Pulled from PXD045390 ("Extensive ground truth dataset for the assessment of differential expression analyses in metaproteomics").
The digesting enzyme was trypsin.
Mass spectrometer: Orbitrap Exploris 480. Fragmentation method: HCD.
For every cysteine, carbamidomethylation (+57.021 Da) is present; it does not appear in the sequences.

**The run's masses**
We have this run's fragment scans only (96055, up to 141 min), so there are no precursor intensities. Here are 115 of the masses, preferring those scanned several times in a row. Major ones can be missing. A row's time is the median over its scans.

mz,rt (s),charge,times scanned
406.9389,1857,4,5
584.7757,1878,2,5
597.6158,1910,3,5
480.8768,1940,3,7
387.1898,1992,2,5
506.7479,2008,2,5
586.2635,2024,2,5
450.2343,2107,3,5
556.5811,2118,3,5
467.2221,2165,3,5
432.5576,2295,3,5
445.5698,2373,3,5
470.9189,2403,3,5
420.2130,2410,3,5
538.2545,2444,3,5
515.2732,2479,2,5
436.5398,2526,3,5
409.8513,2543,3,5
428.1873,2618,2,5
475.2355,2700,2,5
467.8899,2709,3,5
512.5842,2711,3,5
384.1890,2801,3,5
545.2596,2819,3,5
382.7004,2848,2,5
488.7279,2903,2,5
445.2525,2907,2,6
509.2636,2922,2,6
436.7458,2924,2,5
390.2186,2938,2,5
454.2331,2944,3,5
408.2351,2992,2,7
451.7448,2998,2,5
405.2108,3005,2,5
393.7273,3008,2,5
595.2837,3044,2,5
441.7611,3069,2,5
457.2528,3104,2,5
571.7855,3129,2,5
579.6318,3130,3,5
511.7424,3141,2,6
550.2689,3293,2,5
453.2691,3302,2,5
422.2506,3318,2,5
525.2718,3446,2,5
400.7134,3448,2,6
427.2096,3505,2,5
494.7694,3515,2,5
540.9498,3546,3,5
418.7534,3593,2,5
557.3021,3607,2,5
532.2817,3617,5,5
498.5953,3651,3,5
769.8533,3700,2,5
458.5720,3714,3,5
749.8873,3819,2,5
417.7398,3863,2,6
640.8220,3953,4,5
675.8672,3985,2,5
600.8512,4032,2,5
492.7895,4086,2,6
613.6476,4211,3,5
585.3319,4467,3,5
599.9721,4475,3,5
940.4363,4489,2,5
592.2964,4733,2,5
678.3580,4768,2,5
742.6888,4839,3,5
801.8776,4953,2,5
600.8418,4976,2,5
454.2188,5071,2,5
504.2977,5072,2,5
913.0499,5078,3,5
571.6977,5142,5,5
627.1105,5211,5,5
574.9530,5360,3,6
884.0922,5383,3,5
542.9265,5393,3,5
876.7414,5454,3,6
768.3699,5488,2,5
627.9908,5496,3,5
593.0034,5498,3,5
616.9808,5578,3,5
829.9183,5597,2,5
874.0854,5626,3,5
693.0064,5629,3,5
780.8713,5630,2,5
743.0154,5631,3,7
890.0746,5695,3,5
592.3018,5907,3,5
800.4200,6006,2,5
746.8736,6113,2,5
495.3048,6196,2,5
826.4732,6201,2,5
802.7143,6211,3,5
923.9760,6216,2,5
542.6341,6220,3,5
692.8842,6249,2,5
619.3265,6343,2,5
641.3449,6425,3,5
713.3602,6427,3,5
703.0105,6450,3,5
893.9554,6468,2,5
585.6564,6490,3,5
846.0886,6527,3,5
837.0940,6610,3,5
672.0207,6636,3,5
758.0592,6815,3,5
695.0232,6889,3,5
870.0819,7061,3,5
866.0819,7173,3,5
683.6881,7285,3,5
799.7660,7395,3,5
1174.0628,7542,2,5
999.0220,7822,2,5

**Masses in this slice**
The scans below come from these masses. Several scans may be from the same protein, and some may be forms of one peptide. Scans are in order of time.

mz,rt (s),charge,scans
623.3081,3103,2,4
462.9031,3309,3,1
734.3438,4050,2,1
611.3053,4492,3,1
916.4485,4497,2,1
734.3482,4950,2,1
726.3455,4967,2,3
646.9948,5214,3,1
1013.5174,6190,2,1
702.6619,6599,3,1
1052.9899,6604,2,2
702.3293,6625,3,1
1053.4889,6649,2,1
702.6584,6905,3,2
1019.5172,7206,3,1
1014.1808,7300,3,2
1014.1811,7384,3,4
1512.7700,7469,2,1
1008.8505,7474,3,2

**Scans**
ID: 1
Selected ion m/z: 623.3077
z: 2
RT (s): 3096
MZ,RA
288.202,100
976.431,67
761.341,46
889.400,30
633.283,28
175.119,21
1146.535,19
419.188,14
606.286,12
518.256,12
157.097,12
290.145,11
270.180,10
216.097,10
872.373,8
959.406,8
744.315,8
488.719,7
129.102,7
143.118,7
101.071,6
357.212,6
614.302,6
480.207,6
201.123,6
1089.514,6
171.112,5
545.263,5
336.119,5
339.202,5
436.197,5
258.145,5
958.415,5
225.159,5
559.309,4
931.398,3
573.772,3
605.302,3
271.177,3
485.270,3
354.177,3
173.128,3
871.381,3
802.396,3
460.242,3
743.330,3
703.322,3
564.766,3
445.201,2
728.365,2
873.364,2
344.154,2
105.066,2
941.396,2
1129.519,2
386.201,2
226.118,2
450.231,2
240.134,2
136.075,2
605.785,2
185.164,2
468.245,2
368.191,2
Fragment matches: 175.12 (y_1 +R), 290.15 (y_2 +D), 419.19 (y_3 +E), 518.26 (y_4 +V), 633.28 (y_5 +D), 761.34 (y_6 +Q), 889.40 (y_7 +Q), 445.20 (y_7++), 976.43 (y_8 +S), 488.72 (y_8++), 1089.51 (y_9 +L), 545.26 (y_9++), 1146.54 (y_10 +G), 573.77 (y_10++), 157.10 (b_2 +VG), 270.18 (b_3 +L), 357.21 (b_4 +S), 485.27 (b_5 +Q), 743.33 (y_6-H2O), 744.32 (y_6-NH3), 871.38 (y_7-H2O), 872.37 (y_7-NH3), 436.20 (y_7-H2O++), 958.42 (y_8-H2O), 959.41 (y_8-NH3), 480.21 (y_8-NH3++), 1129.52 (y_10-NH3), 564.77 (y_10-H2O++), 339.20 (b_4-H2O), 468.25 (b_5-NH3), 129.10 (a_2), 614.30 (p-H2O++), 143.12 (GL-CO internal), 171.11 (GL internal), 173.13 (LS-CO internal), 201.12 (LS internal), 216.10 (SQ internal), 240.13 (GLS-H2O internal), 258.15 (GLS internal), 344.15 (SQQ internal), 386.20 (GLSQ internal), 101.07 (Imm-Q)
Putative peptide: VGLSQQDVEDR
P(correct): 99%
From: Aspartate--tRNA(Asp/Asn) ligase (aspS, Q1MIW0, Rhizobium johnstonii)

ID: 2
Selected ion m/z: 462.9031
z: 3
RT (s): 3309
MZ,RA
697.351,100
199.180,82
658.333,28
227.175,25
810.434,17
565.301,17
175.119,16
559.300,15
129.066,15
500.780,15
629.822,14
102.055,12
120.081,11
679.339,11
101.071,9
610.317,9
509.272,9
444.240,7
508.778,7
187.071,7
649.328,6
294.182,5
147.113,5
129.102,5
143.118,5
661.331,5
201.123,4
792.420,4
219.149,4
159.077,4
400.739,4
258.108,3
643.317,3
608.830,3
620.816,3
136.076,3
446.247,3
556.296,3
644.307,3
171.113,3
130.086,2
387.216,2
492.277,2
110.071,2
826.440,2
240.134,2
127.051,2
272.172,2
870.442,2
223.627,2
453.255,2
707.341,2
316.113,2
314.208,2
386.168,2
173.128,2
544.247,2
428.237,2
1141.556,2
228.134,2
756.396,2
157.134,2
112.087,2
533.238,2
Fragment matches: 175.12 (y_1 +R), 446.25 (y_3 +RD), 223.63 (y_3++), 387.22 (y_6++ +LVD), 444.24 (y_7++ +N), 500.78 (y_8++ +L), 565.30 (y_9++ +E), 629.82 (y_10++ +E), 658.33 (y_11++ +G), 129.07 (b_2 +AG), 258.11 (b_3 +E), 428.24 (y_3-H2O), 544.25 (y_4-NH3), 643.32 (y_5-NH3), 756.40 (y_6-NH3), 870.44 (y_7-NH3), 556.30 (y_9-H2O++), 620.82 (y_10-H2O++), 649.33 (y_11-H2O++), 101.07 (a_2), 316.11 (GEE internal), 102.06 (Imm-E), 112.09 (Imm-R-NH3)
Putative peptide: AGEELNLVDRDR
P(correct): 99%
From: Aspartate--tRNA(Asp/Asn) ligase (aspS, Q1MIW0, Rhizobium johnstonii)
Probable second peptide in the scan: LLSTGGTFK, charge 2, m/z 462.26; its peaks: 147.11 (y_1), 227.18 (b_2), 294.18 (y_2), 314.21 (b_3), 509.27 (y_5), 610.32 (y_6), 697.35 (y_7), 810.43 (y_8)

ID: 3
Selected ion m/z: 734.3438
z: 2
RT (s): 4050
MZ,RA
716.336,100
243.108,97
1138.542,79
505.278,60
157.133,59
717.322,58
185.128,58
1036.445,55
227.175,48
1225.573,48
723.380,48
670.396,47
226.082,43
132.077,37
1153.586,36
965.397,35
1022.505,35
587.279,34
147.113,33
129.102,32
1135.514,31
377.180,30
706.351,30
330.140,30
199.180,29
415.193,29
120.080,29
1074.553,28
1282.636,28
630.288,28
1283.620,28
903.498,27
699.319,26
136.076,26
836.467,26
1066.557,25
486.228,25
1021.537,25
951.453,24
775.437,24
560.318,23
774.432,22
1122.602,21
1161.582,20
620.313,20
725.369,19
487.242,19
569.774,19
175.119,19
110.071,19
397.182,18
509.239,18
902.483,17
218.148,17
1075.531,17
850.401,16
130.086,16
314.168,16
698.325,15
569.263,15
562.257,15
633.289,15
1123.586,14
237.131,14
Fragment matches: 147.11 (y_1 +K), 1138.54 (y_10), 569.77 (y_10++), 1225.57 (y_11 +S), 243.11 (b_2 +NQ), 330.14 (b_3 +S), 129.10 (y_1-H2O), 130.09 (y_1-NH3), 1161.58 (y_11-CH4SO), 226.08 (b_2-NH3), 120.08 (Imm-F)
Putative peptide: NQSPETM(+15.99)VAAFEK
P(correct): 90%
From: Aspartate--tRNA(Asp/Asn) ligase (aspS, Q1MIW0, Rhizobium johnstonii)

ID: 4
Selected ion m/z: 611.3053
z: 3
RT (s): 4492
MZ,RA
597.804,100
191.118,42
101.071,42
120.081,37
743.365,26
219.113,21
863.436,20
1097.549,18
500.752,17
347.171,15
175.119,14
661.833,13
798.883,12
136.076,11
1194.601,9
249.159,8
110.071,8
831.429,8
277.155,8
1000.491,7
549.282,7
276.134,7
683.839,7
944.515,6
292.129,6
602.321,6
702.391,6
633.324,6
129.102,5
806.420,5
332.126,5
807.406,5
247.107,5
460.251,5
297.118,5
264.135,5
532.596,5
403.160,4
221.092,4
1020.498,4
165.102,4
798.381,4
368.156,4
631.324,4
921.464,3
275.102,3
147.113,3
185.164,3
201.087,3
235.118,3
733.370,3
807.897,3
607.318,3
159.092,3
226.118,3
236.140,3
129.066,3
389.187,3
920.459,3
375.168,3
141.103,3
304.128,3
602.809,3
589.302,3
Fragment matches: 175.12 (y_1 +R), 460.25 (y_4 +GID), 607.32 (y_5 +F), 806.42 (y_8 +GAA), 863.44 (y_9 +G), 1000.49 (y_10 +H), 500.75 (y_10++), 1097.55 (y_11 +P), 549.28 (y_11++), 1194.60 (y_12 +P), 597.80 (y_12++), 633.32 (y_13++ +A), 661.83 (y_14++ +G), 743.37 (y_15++ +Y), 219.11 (b_2 +AF), 347.17 (b_3 +Q), 798.88 (y_16-NH3++), 191.12 (a_2), 129.07 (GA internal), 221.09 (YG internal), 226.12 (GAP internal), 235.12 (PH internal), 264.14 (QY-CO internal), 276.13 (FQ internal), 292.13 (QY internal), 101.07 (Imm-Q), 110.07 (Imm-H), 120.08 (Imm-F), 136.08 (Imm-Y)
Putative peptide: AFQYGAPPHGGAAFGIDR
P(correct): 90%
From: Aspartate--tRNA(Asp/Asn) ligase (aspS, Q1MIW0, Rhizobium johnstonii)

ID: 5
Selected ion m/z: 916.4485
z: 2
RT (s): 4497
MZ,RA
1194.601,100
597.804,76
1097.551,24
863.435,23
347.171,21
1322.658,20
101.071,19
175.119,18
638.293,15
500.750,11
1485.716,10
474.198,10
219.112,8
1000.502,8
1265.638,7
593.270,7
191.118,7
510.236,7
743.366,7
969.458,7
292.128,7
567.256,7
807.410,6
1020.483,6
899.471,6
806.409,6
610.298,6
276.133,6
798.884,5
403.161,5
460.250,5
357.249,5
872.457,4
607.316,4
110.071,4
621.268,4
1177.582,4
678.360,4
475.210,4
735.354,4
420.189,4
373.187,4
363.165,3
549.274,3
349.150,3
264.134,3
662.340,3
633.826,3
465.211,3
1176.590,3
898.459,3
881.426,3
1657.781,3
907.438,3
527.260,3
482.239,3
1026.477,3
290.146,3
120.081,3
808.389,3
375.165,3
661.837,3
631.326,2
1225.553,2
The same neutral mass as scan 4, at another charge and at about the same time. Recurring here: that scan's y_10, y_10++, y_11, y_11++, y_12, y_12++, y_14++ and y_15++.
Fragment matches: 175.12 (y_1 +R), 290.15 (y_2 +D), 460.25 (y_4 +GI), 607.32 (y_5 +F), 678.36 (y_6 +A), 806.41 (y_8 +GA), 863.44 (y_9 +G), 1000.50 (y_10 +H), 500.75 (y_10++), 1097.55 (y_11 +P), 549.27 (y_11++), 1194.60 (y_12 +P), 597.80 (y_12++), 1265.64 (y_13 +A), 1322.66 (y_14 +G), 661.84 (y_14++), 1485.72 (y_15 +Y), 743.37 (y_15++), 219.11 (b_2 +AF), 347.17 (b_3 +Q), 510.24 (b_4 +Y), 567.26 (b_5 +G), 638.29 (b_6 +A), 735.35 (b_7 +P), 969.46 (b_9 +PH), 1026.48 (b_10 +G), 1657.78 (b_17), 1176.59 (y_12-H2O), 1177.58 (y_12-NH3), 798.88 (y_16-NH3++), 621.27 (b_6-NH3), 191.12 (a_2), 482.24 (a_4), 610.30 (a_6), 907.44 (p-H2O++), 264.13 (QY-CO internal), 276.13 (FQ internal), 292.13 (QY internal), 349.15 (QYG internal), 420.19 (QYGA internal), 101.07 (Imm-Q), 110.07 (Imm-H), 120.08 (Imm-F), 662.34 (y_14++ iso1), 807.41 (y_8 iso1)
Putative peptide: AFQYGAPPHGGAAFGIDR
P(correct): 99%
From: Aspartate--tRNA(Asp/Asn) ligase (aspS, Q1MIW0, Rhizobium johnstonii)

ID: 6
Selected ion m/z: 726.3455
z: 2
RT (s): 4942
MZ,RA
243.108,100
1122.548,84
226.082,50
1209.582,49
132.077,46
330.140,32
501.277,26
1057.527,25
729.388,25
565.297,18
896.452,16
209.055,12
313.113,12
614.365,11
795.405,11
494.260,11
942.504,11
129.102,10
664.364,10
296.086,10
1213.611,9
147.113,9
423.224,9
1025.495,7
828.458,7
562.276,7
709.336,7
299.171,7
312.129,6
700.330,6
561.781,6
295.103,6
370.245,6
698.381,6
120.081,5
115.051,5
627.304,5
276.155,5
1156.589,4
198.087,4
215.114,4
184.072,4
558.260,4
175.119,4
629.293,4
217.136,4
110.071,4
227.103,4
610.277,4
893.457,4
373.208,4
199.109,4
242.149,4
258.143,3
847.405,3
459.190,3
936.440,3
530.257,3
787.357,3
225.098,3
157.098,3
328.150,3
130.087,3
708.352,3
Compared with scan 3, this peptide measures about 16.00 Da lighter. Shared peaks include scan 3's b_2, b_3 and y_1. Moved by the same mass, divided by the ion's charge: scan 3's y_10 to 1122.55, y_10++ to 561.78, y_11 to 1209.58.
Fragment matches: 147.11 (y_1 +K), 276.16 (y_2 +E), 423.22 (y_3 +F), 494.26 (y_4 +A), 565.30 (y_5 +A), 664.36 (y_6 +V), 795.41 (y_7 +M), 896.45 (y_8 +T), 1025.50 (y_9 +E), 1122.55 (y_10 +P), 561.78 (y_10++), 1209.58 (y_11 +S), 243.11 (b_2 +NQ), 330.14 (b_3 +S), 129.10 (y_1-H2O), 130.09 (y_1-NH3), 258.14 (y_2-H2O), 225.10 (b_2-H2O), 226.08 (b_2-NH3), 312.13 (b_3-H2O), 313.11 (b_3-NH3), 215.11 (a_2), 199.11 (PE-CO internal), 227.10 (PE internal), 242.15 (VAA internal), 328.15 (PET internal), 459.19 (PETM internal), 558.26 (PETMV internal), 629.29 (PETMVA internal), 120.08 (Imm-F)
Putative peptide: NQSPETMVAAFEK
P(correct): 99%
From: Aspartate--tRNA(Asp/Asn) ligase (aspS, Q1MIW0, Rhizobium johnstonii)

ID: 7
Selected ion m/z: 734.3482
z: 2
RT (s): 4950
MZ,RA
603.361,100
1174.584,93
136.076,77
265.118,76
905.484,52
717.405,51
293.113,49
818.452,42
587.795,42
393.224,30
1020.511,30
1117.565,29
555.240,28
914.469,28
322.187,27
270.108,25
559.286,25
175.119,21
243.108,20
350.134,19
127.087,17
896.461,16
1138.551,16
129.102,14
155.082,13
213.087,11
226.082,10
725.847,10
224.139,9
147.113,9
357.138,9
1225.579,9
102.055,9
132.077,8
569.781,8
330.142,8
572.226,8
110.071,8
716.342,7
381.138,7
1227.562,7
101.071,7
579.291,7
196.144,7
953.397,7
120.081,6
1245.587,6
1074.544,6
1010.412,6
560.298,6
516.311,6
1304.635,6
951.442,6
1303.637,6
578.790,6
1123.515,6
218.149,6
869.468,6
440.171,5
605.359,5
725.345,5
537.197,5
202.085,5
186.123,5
Fragment matches: 175.12 (y_1 +R), 322.19 (y_2 +F), 393.22 (y_3 +A), 603.36 (y_5 +PL), 717.41 (y_6 +N), 818.45 (y_7 +T), 905.48 (y_8 +S), 1020.51 (y_9 +D), 1117.57 (y_10 +P), 559.29 (y_10++), 1174.58 (y_11 +G), 587.80 (y_11++), 1303.64 (y_12 +E), 293.11 (b_2 +YE), 350.13 (b_3 +G), 578.79 (y_11-H2O++), 265.12 (a_2), 127.09 (GP-CO internal), 155.08 (GP internal), 213.09 (PD internal), 270.11 (GPD internal), 357.14 (GPDS internal), 102.06 (Imm-E), 120.08 (Imm-F), 136.08 (Imm-Y), 579.29 (y_11-H2O++ iso1), 1304.64 (y_12 iso1)
Putative peptide: YEGPDSTNPLAFR with an M+1 precursor
P(correct): 90%
From: Xylose isomerase (xylA, Q1MBL8, Rhizobium johnstonii)

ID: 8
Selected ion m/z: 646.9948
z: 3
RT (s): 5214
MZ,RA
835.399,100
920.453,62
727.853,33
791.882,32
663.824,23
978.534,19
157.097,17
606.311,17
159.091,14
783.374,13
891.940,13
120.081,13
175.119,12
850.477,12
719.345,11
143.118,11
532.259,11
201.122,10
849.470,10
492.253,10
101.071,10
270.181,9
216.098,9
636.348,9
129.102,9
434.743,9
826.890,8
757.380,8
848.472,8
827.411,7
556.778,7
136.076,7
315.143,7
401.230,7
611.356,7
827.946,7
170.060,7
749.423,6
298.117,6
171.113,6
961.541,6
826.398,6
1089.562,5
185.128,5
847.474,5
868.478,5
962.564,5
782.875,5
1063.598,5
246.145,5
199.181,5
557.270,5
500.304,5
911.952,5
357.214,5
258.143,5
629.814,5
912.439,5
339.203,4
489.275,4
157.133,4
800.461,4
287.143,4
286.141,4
Compared with scan 1, this peptide measures about 693.36 Da heavier. The peaks in common include scan 1's b_2, b_3, b_4 and y_1. Moved by the same mass, divided by the ion's charge: scan 1's y_7++ to 791.88 (y_13++ here), y_8++ to 835.40 (y_14++ here), y_9++ to 891.94 (y_15++ here), y_10++ to 920.45 (y_16++ here).
Fragment matches: 175.12 (y_1 +R), 868.48 (y_7), 434.74 (y_7++), 492.25 (y_8++ +D), 556.78 (y_9++ +E), 606.31 (y_10++ +V), 663.82 (y_11++ +D), 727.85 (y_12++ +Q), 791.88 (y_13++ +Q), 835.40 (y_14++ +S), 557.27 (y_14+++), 891.94 (y_15++ +L), 920.45 (y_16++ +G), 157.10 (b_2 +VG), 270.18 (b_3 +L), 357.21 (b_4 +S), 719.35 (y_12-NH3++), 782.88 (y_13-H2O++), 783.37 (y_13-NH3++), 826.40 (y_14-H2O++), 826.89 (y_14-NH3++), 339.20 (b_4-H2O), 129.10 (a_2), 143.12 (GL-CO internal), 171.11 (GL internal), 201.12 (LS internal), 216.10 (SQ internal), 258.14 (GLS internal), 101.07 (Imm-Q), 120.08 (Imm-F), 136.08 (Imm-Y)
Putative peptide: VGLSQQDVEDRFGGLYR
P(correct): 99%
From: Aspartate--tRNA(Asp/Asn) ligase (aspS, Q1MIW0, Rhizobium johnstonii)
Probable second peptide in the scan: WQQTLFGGVTR, charge 2, m/z 646.85; its peaks: 315.14 (b_2), 489.28 (y_5), 636.35 (y_6), 850.48 (y_8), 978.53 (y_9)

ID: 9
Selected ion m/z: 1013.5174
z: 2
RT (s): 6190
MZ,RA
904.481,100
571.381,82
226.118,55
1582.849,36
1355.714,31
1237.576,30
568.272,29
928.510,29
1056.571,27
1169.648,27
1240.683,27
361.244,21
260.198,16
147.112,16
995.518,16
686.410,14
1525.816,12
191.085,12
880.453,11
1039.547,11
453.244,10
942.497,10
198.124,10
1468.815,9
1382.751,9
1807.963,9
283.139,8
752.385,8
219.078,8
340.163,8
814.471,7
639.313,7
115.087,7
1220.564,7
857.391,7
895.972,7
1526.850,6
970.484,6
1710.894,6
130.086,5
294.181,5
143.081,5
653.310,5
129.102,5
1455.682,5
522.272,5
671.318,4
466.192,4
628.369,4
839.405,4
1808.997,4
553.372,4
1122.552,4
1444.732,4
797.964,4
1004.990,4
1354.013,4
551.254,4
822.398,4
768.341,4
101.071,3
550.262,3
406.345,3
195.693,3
Fragment matches: 147.11 (y_1 +K), 260.20 (y_2 +I), 361.24 (y_3 +T), 571.38 (y_5 +PL), 686.41 (y_6 +D), 814.47 (y_7 +Q), 928.51 (y_8 +N), 1056.57 (y_9 +Q), 1169.65 (y_10 +L), 1240.68 (y_11 +A), 1355.71 (y_12 +D), 1468.82 (y_13 +L), 1525.82 (y_14 +G), 1582.85 (y_15 +G), 1710.89 (y_16 +Q), 1807.96 (y_17 +P), 904.48 (y_17++), 219.08 (b_2 +SM), 671.32 (b_7), 857.39 (b_9 +DA), 970.48 (b_10 +L), 1455.68 (b_14), 129.10 (y_1-H2O), 130.09 (y_1-NH3), 553.37 (y_5-H2O), 1039.55 (y_9-NH3), 895.97 (y_17-NH3++), 653.31 (b_7-H2O), 768.34 (b_8-H2O), 191.09 (a_2), 1004.99 (p-NH3++), 198.12 (PQ-CO internal), 226.12 (PQ internal), 283.14 (PQG internal), 340.16 (PQGG internal), 453.24 (PQGGL internal), 568.27 (PQGGLD internal), 101.07 (Imm-Q)
Putative peptide: SMPQGGLDALQNQDPLTIK
P(correct): 99%
From: Aspartate--tRNA(Asp/Asn) ligase (aspS, Q1MIW0, Rhizobium johnstonii)

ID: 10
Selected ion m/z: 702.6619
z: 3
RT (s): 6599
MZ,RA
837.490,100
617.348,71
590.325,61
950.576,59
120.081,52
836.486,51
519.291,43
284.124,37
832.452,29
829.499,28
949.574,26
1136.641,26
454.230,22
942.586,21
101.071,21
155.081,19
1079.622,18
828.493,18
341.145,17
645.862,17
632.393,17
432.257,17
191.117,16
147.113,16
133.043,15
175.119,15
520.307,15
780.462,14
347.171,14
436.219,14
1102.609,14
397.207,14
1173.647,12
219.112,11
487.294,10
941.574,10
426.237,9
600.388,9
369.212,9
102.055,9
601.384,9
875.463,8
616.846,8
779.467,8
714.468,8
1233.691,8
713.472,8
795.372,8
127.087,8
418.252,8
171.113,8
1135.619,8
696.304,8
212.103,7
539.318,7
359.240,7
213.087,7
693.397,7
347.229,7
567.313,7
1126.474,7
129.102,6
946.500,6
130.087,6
Fragment matches: 175.12 (y_1 +R), 432.26 (y_4 +GSI), 519.29 (y_5 +S), 590.33 (y_6 +A), 832.45 (y_8 +EI), 219.11 (b_2 +AF), 347.17 (b_3 +Q), 696.30 (b_6 +YDA), 795.37 (b_7 +V), 1126.47 (b_10 +CNG), 191.12 (a_2), 101.07 (Imm-Q), 102.06 (Imm-E), 120.08 (Imm-F), 133.04 (Imm-C(cam))
Putative peptide: AFQYDAVCNGFEIASGSIR with an M+1 precursor
P(correct): 70%
Other contenders: AFQYDAVCN(+0.98)GFEIASGSIR (prob. 25%)
From: Aspartate--tRNA(Asp/Asn) ligase (aspS, Q1MIW0, Rhizobium johnstonii)

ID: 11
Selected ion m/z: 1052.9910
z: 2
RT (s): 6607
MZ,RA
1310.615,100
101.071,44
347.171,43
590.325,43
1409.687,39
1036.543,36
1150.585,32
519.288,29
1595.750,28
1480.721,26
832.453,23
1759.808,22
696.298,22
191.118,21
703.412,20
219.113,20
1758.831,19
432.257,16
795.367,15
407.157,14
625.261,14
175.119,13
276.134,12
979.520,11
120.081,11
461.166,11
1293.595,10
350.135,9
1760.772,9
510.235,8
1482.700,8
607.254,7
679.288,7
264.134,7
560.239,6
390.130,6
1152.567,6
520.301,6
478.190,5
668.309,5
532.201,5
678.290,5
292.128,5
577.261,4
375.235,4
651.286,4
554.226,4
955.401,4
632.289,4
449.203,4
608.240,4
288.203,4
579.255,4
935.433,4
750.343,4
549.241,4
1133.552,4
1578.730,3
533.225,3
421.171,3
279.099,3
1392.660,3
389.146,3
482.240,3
Fragment matches: 175.12 (y_1 +R), 288.20 (y_2 +I), 375.24 (y_3 +S), 432.26 (y_4 +G), 519.29 (y_5 +S), 590.33 (y_6 +A), 703.41 (y_7 +I), 832.45 (y_8 +E), 979.52 (y_9 +F), 1036.54 (y_10 +G), 1150.59 (y_11 +N), 1310.62 (y_12 +C), 1409.69 (y_13 +V), 1480.72 (y_14 +A), 1595.75 (y_15 +D), 219.11 (b_2 +AF), 347.17 (b_3 +Q), 510.24 (b_4 +Y), 625.26 (b_5 +D), 696.30 (b_6 +A), 795.37 (b_7 +V), 955.40 (b_8 +C), 1133.55 (y_11-NH3), 1293.60 (y_12-NH3), 1392.66 (y_13-NH3), 1578.73 (y_15-NH3), 935.43 (y_17-NH3++), 607.25 (b_5-H2O), 608.24 (b_5-NH3), 678.29 (b_6-H2O), 191.12 (a_2), 482.24 (a_4), 264.13 (QY-CO internal), 276.13 (FQ internal), 279.10 (YD internal), 292.13 (QY internal), 350.14 (YDA internal), 407.16 (QYD internal), 449.20 (YDAV internal), 478.19 (QYDA internal), 554.23 (FQYD internal), 101.07 (Imm-Q), 120.08 (Imm-F)
Putative peptide: AFQYDAVCNGFEIASGSIR
P(correct): 99%
From: Aspartate--tRNA(Asp/Asn) ligase (aspS, Q1MIW0, Rhizobium johnstonii)

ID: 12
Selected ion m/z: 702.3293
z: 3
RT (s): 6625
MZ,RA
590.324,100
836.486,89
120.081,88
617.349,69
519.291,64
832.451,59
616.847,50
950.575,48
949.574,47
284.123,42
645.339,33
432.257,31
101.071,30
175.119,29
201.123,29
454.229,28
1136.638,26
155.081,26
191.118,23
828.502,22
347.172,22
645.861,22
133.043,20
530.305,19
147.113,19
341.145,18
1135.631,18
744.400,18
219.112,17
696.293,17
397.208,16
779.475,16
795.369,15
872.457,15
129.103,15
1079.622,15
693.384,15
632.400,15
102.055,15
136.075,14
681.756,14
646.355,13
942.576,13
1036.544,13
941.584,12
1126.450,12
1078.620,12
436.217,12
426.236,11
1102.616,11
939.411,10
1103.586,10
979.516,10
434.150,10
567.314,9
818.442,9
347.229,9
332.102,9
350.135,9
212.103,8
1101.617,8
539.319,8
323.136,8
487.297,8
Same neutral mass as scan 11, at another charge and at about the same time. Recurring here: scan 11's b_7, y_1, y_4, y_5, y_6, y_8, y_9 and y_10.
Fragment matches: 175.12 (y_1 +R), 432.26 (y_4 +GSI), 519.29 (y_5 +S), 590.32 (y_6 +A), 832.45 (y_8 +EI), 979.52 (y_9 +F), 1036.54 (y_10 +G), 219.11 (b_2 +AF), 347.17 (b_3 +Q), 696.29 (b_6 +YDA), 795.37 (b_7 +V), 1126.45 (b_10 +CNG), 191.12 (a_2), 332.10 (CNG internal), 350.14 (YDA internal), 101.07 (Imm-Q), 102.06 (Imm-E), 120.08 (Imm-F), 133.04 (Imm-C(cam)), 136.08 (Imm-Y)
Putative peptide: AFQYDAVCNGFEIASGSIR
P(correct): 99%
From: Aspartate--tRNA(Asp/Asn) ligase (aspS, Q1MIW0, Rhizobium johnstonii)
Probable second peptide in the scan: LGPGEIGFITASIK, charge 2, m/z 701.90; its peaks: 147.11 (y_1), 347.23 (y_3), 454.23 (b_5), 567.31 (b_6), 632.40 (y_6), 836.49 (y_8), 949.57 (y_9), 1078.62 (y_10), 1135.63 (y_11)

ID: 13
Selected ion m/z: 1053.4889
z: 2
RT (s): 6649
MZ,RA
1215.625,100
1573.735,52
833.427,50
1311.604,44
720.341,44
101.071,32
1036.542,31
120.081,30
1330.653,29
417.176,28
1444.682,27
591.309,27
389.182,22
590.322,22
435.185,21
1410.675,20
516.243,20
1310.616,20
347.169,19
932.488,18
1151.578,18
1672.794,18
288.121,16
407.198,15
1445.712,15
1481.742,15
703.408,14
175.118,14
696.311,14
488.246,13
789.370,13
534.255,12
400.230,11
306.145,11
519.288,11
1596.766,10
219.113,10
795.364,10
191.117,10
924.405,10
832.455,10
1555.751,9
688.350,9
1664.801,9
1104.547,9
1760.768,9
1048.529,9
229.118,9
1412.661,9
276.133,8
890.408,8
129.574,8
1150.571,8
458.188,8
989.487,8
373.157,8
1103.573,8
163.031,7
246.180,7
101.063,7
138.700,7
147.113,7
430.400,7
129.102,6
Relative to scan 11, this peptide measures about 1.00 Da heavier. Shared peaks include that scan's b_6, b_7, y_1, y_5, y_6, y_7, y_8 and y_10. Moved by the same mass: that scan's y_11 to 1151.58, y_12 to 1311.60, y_13 to 1410.68.
Fragment matches: 175.12 (y_1 +R), 519.29 (y_5), 590.32 (y_6 +A), 703.41 (y_7 +I), 832.46 (y_8 +E), 1036.54 (y_10 +GF), 1151.58 (y_11 +N(+0.98)), 1311.60 (y_12 +C), 1410.68 (y_13 +V), 219.11 (b_2 +AF), 347.17 (b_3 +Q), 696.31 (b_6 +YDA), 795.36 (b_7 +V), 191.12 (a_2), 101.07 (Imm-Q), 120.08 (Imm-F)
Putative peptide: AFQYDAVCN(+0.98)GFEIASGSIR
P(correct): 98%
From: Aspartate--tRNA(Asp/Asn) ligase (aspS, Q1MIW0, Rhizobium johnstonii)

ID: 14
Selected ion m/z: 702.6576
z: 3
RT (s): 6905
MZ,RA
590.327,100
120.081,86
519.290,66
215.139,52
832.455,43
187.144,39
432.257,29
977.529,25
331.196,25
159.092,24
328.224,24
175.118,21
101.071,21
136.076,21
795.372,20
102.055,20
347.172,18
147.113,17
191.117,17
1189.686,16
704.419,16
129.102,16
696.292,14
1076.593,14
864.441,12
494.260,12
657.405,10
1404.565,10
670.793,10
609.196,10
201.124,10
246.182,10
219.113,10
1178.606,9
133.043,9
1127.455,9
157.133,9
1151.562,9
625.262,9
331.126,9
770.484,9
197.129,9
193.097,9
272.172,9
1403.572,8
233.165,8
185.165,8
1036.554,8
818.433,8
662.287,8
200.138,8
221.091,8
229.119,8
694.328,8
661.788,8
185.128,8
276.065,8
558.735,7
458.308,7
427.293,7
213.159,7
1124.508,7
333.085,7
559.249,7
The same neutral mass as scan 13, in a different charge state, but 4 min later. Shared peaks include scan 13's b_3, b_7, y_1, y_5, y_6, y_8, y_10 and y_11.
Fragment matches: 175.12 (y_1 +R), 432.26 (y_4 +GSI), 519.29 (y_5 +S), 590.33 (y_6 +A), 832.46 (y_8 +EI), 1036.55 (y_10 +GF), 1151.56 (y_11 +N(+0.98)), 219.11 (b_2 +AF), 347.17 (b_3 +Q), 625.26 (b_5 +YD), 696.29 (b_6 +A), 795.37 (b_7 +V), 1127.46 (b_10 +CN(+0.98)G), 1403.57 (b_12 +FE), 191.12 (a_2), 157.13 (IA-CO internal), 185.13 (IA internal), 201.12 (SI internal), 276.07 (CN(+0.98) internal), 333.09 (CN(+0.98)G internal), 101.07 (Imm-Q), 102.06 (Imm-E), 120.08 (Imm-F), 133.04 (Imm-C(cam)), 136.08 (Imm-Y), 1404.57 (b_12 iso1)
Putative peptide: AFQYDAVCN(+0.98)GFEIASGSIR
P(correct): 98%
From: Aspartate--tRNA(Asp/Asn) ligase (aspS, Q1MIW0, Rhizobium johnstonii)

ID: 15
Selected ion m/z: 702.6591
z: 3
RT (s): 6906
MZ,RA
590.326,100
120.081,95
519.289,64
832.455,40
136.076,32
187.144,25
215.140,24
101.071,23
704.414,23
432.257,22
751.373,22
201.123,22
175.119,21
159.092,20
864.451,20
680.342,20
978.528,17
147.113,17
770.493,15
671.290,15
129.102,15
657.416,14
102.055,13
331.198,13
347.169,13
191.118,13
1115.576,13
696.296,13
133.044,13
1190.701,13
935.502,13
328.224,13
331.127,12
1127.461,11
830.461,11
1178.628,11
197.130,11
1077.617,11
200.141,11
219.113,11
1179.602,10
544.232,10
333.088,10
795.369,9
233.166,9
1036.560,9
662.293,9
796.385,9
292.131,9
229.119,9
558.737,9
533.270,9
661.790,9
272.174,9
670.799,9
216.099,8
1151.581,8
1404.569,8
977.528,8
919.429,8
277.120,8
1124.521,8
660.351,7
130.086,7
Same precursor as scan 14 and at about the same time. Recurring here: scan 14's b_6, b_7, y_1, y_4, y_5, y_6, y_8 and y_11.
Fragment matches: 175.12 (y_1 +R), 432.26 (y_4 +GSI), 519.29 (y_5 +S), 590.33 (y_6 +A), 832.46 (y_8 +EI), 1151.58 (y_11 +N(+0.98)GF), 219.11 (b_2 +AF), 347.17 (b_3 +Q), 696.30 (b_6 +YDA), 795.37 (b_7 +V), 191.12 (a_2), 201.12 (SI internal), 216.10 (ASG internal), 277.12 (FE internal), 292.13 (QY internal), 333.09 (CN(+0.98)G internal), 101.07 (Imm-Q), 102.06 (Imm-E), 120.08 (Imm-F), 133.04 (Imm-C(cam)), 136.08 (Imm-Y)
Putative peptide: AFQYDAVCN(+0.98)GFEIASGSIR
P(correct): 98%
From: Aspartate--tRNA(Asp/Asn) ligase (aspS, Q1MIW0, Rhizobium johnstonii)

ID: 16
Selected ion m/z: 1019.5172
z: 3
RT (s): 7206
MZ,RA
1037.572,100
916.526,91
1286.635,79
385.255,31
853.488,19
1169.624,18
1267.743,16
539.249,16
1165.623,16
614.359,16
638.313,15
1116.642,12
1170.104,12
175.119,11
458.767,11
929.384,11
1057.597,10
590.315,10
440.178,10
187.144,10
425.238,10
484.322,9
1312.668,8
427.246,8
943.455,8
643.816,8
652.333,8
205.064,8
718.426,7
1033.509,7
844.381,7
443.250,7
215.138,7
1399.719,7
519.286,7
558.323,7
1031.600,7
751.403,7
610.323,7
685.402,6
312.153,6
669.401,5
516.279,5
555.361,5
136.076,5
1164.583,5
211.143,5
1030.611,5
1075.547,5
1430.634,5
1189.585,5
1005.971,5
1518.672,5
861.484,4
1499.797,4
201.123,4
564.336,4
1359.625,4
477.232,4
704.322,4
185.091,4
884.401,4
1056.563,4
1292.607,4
Fragment matches: 175.12 (y_1 +R), 614.36 (y_5), 685.40 (y_6 +A), 853.49 (y_8 +PA), 427.25 (y_8++), 1037.57 (y_10 +PS), 519.29 (y_10++), 1165.62 (y_12 +GA), 1312.67 (y_13 +M(+15.99)), 443.25 (b_4), 590.32 (b_5 +F), 1518.67 (b_13), 312.15 (b_3-H2O), 425.24 (b_4-H2O), 215.14 (a_2)
Putative peptide: EISLFPM(+15.99)NQQAQDLLM(+15.99)GAPSPAAPTQLR
P(correct): 90%
From: Aspartate--tRNA(Asp/Asn) ligase (aspS, Q1MIW0, Rhizobium johnstonii)

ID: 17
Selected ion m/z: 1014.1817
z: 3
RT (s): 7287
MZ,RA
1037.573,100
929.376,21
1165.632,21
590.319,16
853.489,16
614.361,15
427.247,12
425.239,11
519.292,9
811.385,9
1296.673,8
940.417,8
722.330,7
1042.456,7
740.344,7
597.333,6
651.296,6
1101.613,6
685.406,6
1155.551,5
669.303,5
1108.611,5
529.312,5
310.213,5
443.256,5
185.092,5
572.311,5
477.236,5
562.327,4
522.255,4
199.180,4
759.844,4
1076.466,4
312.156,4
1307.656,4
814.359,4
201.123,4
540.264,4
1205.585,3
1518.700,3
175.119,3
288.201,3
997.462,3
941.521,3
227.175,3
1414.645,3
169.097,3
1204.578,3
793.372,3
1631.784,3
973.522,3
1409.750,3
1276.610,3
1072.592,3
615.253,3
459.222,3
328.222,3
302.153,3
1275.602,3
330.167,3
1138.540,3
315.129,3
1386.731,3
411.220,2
Against scan 16, this peptide measures about 16.01 Da lighter. Recurring here: scan 16's y_1, y_5, y_6, y_8, y_8++, y_10, y_10++ and y_12. Shifted by that mass: that scan's y_13 to 1296.67.
Fragment matches: 175.12 (y_1 +R), 288.20 (y_2 +L), 614.36 (y_5 +PTQ), 685.41 (y_6 +A), 853.49 (y_8 +PA), 427.25 (y_8++), 1037.57 (y_10 +PS), 519.29 (y_10++), 1108.61 (y_11 +A), 1165.63 (y_12 +G), 1296.67 (y_13 +M), 1409.75 (y_14 +L), 330.17 (b_3 +EIS), 443.26 (b_4 +L), 590.32 (b_5 +F), 1204.58 (b_10), 1275.60 (b_11 +A), 1518.70 (b_13 +QD), 1631.78 (b_14 +L), 597.33 (y_5-NH3), 312.16 (b_3-H2O), 425.24 (b_4-H2O), 572.31 (b_5-H2O), 562.33 (a_5), 169.10 (AP internal), 185.09 (PS internal), 199.18 (LL-CO internal), 201.12 (IS internal), 227.18 (LL internal), 302.15 (LMG internal), 315.13 (AQD internal), 615.25 (PM(+15.99)NQQ internal), 1205.59 (b_10 iso1), 1276.61 (b_11 iso1)
Putative peptide: EISLFPM(+15.99)NQQAQDLLMGAPSPAAPTQLR
P(correct): 99%
From: Aspartate--tRNA(Asp/Asn) ligase (aspS, Q1MIW0, Rhizobium johnstonii)

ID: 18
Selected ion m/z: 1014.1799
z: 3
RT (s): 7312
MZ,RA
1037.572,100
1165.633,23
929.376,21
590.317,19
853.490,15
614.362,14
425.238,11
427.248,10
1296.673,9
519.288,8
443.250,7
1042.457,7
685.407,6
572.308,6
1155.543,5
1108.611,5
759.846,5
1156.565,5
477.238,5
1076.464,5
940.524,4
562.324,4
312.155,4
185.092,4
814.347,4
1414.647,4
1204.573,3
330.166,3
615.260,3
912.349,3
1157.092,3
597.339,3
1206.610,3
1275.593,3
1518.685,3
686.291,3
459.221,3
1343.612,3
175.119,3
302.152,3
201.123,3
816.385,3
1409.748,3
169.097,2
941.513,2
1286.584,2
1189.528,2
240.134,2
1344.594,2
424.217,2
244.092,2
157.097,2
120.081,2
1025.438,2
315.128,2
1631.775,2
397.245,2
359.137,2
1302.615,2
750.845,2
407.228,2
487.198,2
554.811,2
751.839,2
The same precursor as scan 17 and at about the same time. Shared peaks include that scan's y_8, y_8++, y_10, y_10++, y_11, y_12, y_13 and y_14.
Fragment matches: 175.12 (y_1 +R), 614.36 (y_5), 853.49 (y_8 +PAA), 427.25 (y_8++), 940.52 (y_9 +S), 1037.57 (y_10 +P), 519.29 (y_10++), 1108.61 (y_11 +A), 554.81 (y_11++), 1165.63 (y_12 +G), 1296.67 (y_13 +M), 1409.75 (y_14 +L), 330.17 (b_3 +EIS), 443.25 (b_4 +L), 590.32 (b_5 +F), 1204.57 (b_10), 1275.59 (b_11 +A), 1518.69 (b_13 +QD), 1631.78 (b_14 +L), 597.34 (y_5-NH3), 312.16 (b_3-H2O), 425.24 (b_4-H2O), 572.31 (b_5-H2O), 562.32 (a_5), 157.10 (PS-CO internal), 169.10 (AP internal), 185.09 (PS internal), 201.12 (IS internal), 240.13 (PAA internal), 244.09 (QD internal), 302.15 (LMG internal), 315.13 (AQD internal), 359.14 (PM(+15.99)N internal), 424.22 (PSPAA internal), 487.20 (PM(+15.99)NQ internal), 615.26 (PM(+15.99)NQQ internal), 686.29 (PM(+15.99)NQQA internal), 120.08 (Imm-F)
Putative peptide: EISLFPM(+15.99)NQQAQDLLMGAPSPAAPTQLR
P(correct): 99%
From: Aspartate--tRNA(Asp/Asn) ligase (aspS, Q1MIW0, Rhizobium johnstonii)

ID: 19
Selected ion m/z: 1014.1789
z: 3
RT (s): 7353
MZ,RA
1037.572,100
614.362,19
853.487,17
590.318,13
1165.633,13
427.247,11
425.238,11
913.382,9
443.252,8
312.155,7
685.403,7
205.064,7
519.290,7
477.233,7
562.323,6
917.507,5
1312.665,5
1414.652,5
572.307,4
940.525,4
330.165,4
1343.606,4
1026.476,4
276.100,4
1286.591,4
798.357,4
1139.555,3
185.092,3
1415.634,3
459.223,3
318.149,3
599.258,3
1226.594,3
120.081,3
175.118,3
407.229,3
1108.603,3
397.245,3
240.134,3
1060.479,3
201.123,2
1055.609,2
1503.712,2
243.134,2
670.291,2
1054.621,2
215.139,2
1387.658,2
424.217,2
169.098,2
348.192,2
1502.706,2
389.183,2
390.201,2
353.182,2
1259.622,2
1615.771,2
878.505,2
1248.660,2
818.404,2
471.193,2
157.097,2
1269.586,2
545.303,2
The same precursor as scan 18. A modification may sit on another residue here, which would move the fragments between the two sites. Shared peaks include that scan's y_5, y_8, y_8++, y_9, y_10, y_10++, y_11 and y_12.
Fragment matches: 175.12 (y_1 +R), 614.36 (y_5), 685.40 (y_6 +A), 853.49 (y_8 +PA), 427.25 (y_8++), 940.53 (y_9 +S), 1037.57 (y_10 +P), 519.29 (y_10++), 1108.60 (y_11 +A), 1165.63 (y_12 +G), 1312.67 (y_13 +M(+15.99)), 243.13 (b_2 +EI), 330.17 (b_3 +S), 443.25 (b_4 +L), 590.32 (b_5 +F), 818.40 (b_7 +PM), 1387.66 (b_12), 1502.71 (b_13 +D), 1615.77 (b_14 +L), 1248.66 (y_13-CH4SO), 312.16 (b_3-H2O), 425.24 (b_4-H2O), 572.31 (b_5-H2O), 215.14 (a_2), 562.32 (a_5), 157.10 (PS-CO internal), 169.10 (AP internal), 185.09 (PS internal), 201.12 (IS internal), 205.06 (M(+15.99)G internal), 240.13 (PAA internal), 276.10 (M(+15.99)GA internal), 318.15 (LM(+15.99)G internal), 348.19 (SLF internal), 353.18 (APSP internal), 389.18 (LM(+15.99)GA internal), 424.22 (PSPAA internal), 599.26 (PMNQQ internal), 120.08 (Imm-F), 1503.71 (b_13 iso1)
Putative peptide: EISLFPMNQQAQDLLM(+15.99)GAPSPAAPTQLR
P(correct): 99%
From: Aspartate--tRNA(Asp/Asn) ligase (aspS, Q1MIW0, Rhizobium johnstonii)

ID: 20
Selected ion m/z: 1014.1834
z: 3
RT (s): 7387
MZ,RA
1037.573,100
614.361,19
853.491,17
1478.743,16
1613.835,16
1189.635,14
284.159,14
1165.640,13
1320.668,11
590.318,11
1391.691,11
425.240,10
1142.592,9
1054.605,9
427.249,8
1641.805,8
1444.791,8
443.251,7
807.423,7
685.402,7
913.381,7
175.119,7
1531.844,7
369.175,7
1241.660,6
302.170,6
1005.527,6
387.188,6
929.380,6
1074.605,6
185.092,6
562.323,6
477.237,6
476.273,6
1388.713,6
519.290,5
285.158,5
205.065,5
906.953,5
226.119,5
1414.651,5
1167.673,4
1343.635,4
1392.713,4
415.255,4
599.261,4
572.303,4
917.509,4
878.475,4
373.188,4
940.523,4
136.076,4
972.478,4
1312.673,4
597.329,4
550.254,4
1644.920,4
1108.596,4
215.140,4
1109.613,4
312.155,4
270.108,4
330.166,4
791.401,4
The same precursor as scan 17, but 2 min later. A modification may sit on another residue here, which would move the fragments between the two sites. The peaks in common include scan 17's y_1, y_5, y_6, y_8, y_8++, y_10, y_10++ and y_12.
Fragment matches: 175.12 (y_1 +R), 614.36 (y_5), 685.40 (y_6 +A), 853.49 (y_8 +PA), 427.25 (y_8++), 940.52 (y_9 +S), 1037.57 (y_10 +P), 519.29 (y_10++), 1165.64 (y_12 +GA), 1312.67 (y_13 +M(+15.99)), 330.17 (b_3 +EIS), 443.25 (b_4 +L), 590.32 (b_5 +F), 597.33 (y_5-NH3), 312.16 (b_3-H2O), 425.24 (b_4-H2O), 572.30 (b_5-H2O), 215.14 (a_2), 302.17 (a_3), 415.26 (a_4), 562.32 (a_5), 185.09 (PS internal), 205.07 (M(+15.99)G internal), 226.12 (GAP internal), 599.26 (PMNQQ internal)
Putative peptide: EISLFPMNQQAQDLLM(+15.99)GAPSPAAPTQLR
P(correct): 85%
Other contenders: none of these (prob. 15%)
From: Aspartate--tRNA(Asp/Asn) ligase (aspS, Q1MIW0, Rhizobium johnstonii)

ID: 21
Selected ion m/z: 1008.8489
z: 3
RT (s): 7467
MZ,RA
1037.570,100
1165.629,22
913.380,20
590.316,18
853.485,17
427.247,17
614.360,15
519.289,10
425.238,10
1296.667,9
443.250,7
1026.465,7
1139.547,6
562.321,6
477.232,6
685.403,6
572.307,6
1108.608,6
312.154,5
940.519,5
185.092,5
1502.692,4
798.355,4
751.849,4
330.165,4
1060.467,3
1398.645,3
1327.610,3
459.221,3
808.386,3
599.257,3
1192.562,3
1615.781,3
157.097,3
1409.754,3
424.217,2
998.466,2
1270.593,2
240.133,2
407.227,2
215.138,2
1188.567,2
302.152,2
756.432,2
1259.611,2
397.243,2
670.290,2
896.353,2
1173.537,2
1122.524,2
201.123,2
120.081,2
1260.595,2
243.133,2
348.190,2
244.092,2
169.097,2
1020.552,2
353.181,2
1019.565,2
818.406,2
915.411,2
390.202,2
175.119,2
Against scan 19, the neutral mass is about 15.99 Da lighter. The peaks in common include scan 19's y_6, y_8, y_8++, y_9, y_10, y_10++, y_11 and y_12. Shifted by that mass: that scan's y_13 to 1296.67.
Fragment matches: 175.12 (y_1 +R), 614.36 (y_5), 685.40 (y_6 +A), 756.43 (y_7 +A), 853.49 (y_8 +P), 427.25 (y_8++), 940.52 (y_9 +S), 1037.57 (y_10 +P), 519.29 (y_10++), 1108.61 (y_11 +A), 1165.63 (y_12 +G), 1296.67 (y_13 +M), 1409.75 (y_14 +L), 243.13 (b_2 +EI), 330.17 (b_3 +S), 443.25 (b_4 +L), 590.32 (b_5 +F), 818.41 (b_7 +PM), 1188.57 (b_10 +NQQ), 1259.61 (b_11 +A), 1502.69 (b_13 +QD), 1615.78 (b_14 +L), 1019.57 (y_10-H2O), 1020.55 (y_10-NH3), 312.15 (b_3-H2O), 425.24 (b_4-H2O), 572.31 (b_5-H2O), 215.14 (a_2), 562.32 (a_5), 157.10 (PS-CO internal), 169.10 (AP internal), 185.09 (PS internal), 201.12 (IS internal), 240.13 (PAA internal), 244.09 (QD internal), 302.15 (LMG internal), 348.19 (SLF internal), 353.18 (APSP internal), 424.22 (PSPAA internal), 599.26 (PMNQQ internal), 120.08 (Imm-F)
Putative peptide: EISLFPMNQQAQDLLMGAPSPAAPTQLR
P(correct): 99%
From: Aspartate--tRNA(Asp/Asn) ligase (aspS, Q1MIW0, Rhizobium johnstonii)

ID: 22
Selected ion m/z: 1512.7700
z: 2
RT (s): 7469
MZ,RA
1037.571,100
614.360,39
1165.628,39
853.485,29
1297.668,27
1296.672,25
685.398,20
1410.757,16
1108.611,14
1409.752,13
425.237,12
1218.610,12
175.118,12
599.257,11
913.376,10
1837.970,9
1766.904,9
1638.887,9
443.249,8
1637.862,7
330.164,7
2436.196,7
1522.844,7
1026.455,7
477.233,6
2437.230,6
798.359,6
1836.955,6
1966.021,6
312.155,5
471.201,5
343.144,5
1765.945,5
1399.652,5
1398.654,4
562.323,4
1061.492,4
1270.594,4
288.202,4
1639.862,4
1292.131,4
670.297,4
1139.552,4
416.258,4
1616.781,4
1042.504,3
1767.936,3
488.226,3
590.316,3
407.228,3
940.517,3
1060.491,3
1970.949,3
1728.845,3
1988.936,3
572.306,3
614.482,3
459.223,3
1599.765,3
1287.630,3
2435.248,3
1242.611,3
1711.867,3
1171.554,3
Same neutral mass as scan 21, in a different charge state and at about the same time. Recurring here: that scan's y_6, y_8, y_9, y_10, y_11, y_12, y_13 and y_14.
Fragment matches: 175.12 (y_1 +R), 288.20 (y_2 +L), 416.26 (y_3 +Q), 614.36 (y_5 +PT), 685.40 (y_6 +A), 853.49 (y_8 +PA), 940.52 (y_9 +S), 1037.57 (y_10 +P), 1108.61 (y_11 +A), 1165.63 (y_12 +G), 1296.67 (y_13 +M), 1409.75 (y_14 +L), 1522.84 (y_15 +L), 1637.86 (y_16 +D), 1836.96 (y_18 +AQ), 330.16 (b_3 +EIS), 443.25 (b_4 +L), 590.32 (b_5 +F), 1728.85 (b_15), 312.16 (b_3-H2O), 425.24 (b_4-H2O), 572.31 (b_5-H2O), 1042.50 (b_9-H2O), 562.32 (a_5), 343.14 (PMN internal), 471.20 (PMNQ internal), 599.26 (PMNQQ internal), 670.30 (PMNQQA internal), 1297.67 (y_13 iso1), 1410.76 (y_14 iso1), 1837.97 (y_18 iso1)
Putative peptide: EISLFPMNQQAQDLLMGAPSPAAPTQLR
P(correct): 99%
From: Aspartate--tRNA(Asp/Asn) ligase (aspS, Q1MIW0, Rhizobium johnstonii)

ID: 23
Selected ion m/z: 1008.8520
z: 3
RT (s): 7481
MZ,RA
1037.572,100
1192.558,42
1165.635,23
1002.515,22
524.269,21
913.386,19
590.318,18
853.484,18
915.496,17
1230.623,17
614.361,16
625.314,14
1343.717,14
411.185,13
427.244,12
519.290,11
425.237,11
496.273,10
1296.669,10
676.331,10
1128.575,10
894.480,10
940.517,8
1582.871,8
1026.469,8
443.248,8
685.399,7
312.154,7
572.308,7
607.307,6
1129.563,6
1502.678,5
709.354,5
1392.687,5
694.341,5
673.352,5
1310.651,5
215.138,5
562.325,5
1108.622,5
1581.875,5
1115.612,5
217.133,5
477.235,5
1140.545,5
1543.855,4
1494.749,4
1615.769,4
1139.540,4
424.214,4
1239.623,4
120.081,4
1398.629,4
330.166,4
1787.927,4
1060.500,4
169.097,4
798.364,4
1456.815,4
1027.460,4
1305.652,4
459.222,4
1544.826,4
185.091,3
The same neutral mass as scan 22, at another charge and at about the same time. The peaks in common include that scan's y_5, y_6, y_8, y_9, y_10, y_11, y_12 and y_13.
Fragment matches: 614.36 (y_5), 685.40 (y_6 +A), 853.48 (y_8 +PA), 427.24 (y_8++), 940.52 (y_9 +S), 1037.57 (y_10 +P), 519.29 (y_10++), 1108.62 (y_11 +A), 1165.64 (y_12 +G), 1296.67 (y_13 +M), 330.17 (b_3 +EIS), 443.25 (b_4 +L), 590.32 (b_5 +F), 1060.50 (b_9), 1502.68 (b_13), 1615.77 (b_14 +L), 312.15 (b_3-H2O), 425.24 (b_4-H2O), 572.31 (b_5-H2O), 215.14 (a_2), 562.33 (a_5), 169.10 (AP internal), 185.09 (PS internal), 424.21 (PSPAA internal), 120.08 (Imm-F)
Putative peptide: EISLFPMNQQAQDLLMGAPSPAAPTQLR
P(correct): 99%
From: Aspartate--tRNA(Asp/Asn) ligase (aspS, Q1MIW0, Rhizobium johnstonii)

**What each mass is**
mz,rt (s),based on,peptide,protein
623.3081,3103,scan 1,VGLSQQDVEDR,aspS
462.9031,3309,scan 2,AGEELNLVDRDR,aspS
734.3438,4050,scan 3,NQSPETM(+15.99)VAAFEK,aspS
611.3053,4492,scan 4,AFQYGAPPHGGAAFGIDR,aspS
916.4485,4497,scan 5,AFQYGAPPHGGAAFGIDR,aspS
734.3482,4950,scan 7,YEGPDSTNPLAFR with an M+1 precursor,xylA
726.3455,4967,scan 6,NQSPETMVAAFEK,aspS
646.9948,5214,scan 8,VGLSQQDVEDRFGGLYR,aspS
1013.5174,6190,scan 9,SMPQGGLDALQNQDPLTIK,aspS
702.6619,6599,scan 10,AFQYDAVCNGFEIASGSIR with an M+1 precursor (uncertain),aspS
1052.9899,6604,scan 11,AFQYDAVCNGFEIASGSIR,aspS
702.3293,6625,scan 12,AFQYDAVCNGFEIASGSIR,aspS
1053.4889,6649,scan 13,AFQYDAVCN(+0.98)GFEIASGSIR,aspS
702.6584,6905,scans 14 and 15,AFQYDAVCN(+0.98)GFEIASGSIR,aspS
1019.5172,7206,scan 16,EISLFPM(+15.99)NQQAQDLLM(+15.99)GAPSPAAPTQLR,aspS
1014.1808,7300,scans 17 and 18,EISLFPM(+15.99)NQQAQDLLMGAPSPAAPTQLR,aspS
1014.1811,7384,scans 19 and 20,EISLFPMNQQAQDLLM(+15.99)GAPSPAAPTQLR,aspS
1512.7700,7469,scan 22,EISLFPMNQQAQDLLMGAPSPAAPTQLR,aspS
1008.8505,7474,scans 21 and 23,EISLFPMNQQAQDLLMGAPSPAAPTQLR,aspS

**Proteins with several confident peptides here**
- Scans 1, 2, 3, 4, 5, 6, 8, 9, 10, 11, 12, 13, 14, 15, 16, 17, 18, 19, 20, 21, 22 and 23: 8 peptides of Aspartate--tRNA(Asp/Asn) ligase (aspS, Q1MIW0, Rhizobium johnstonii). These scans cover residues 418-429, 458-543 and 556-583 of its 596 residues.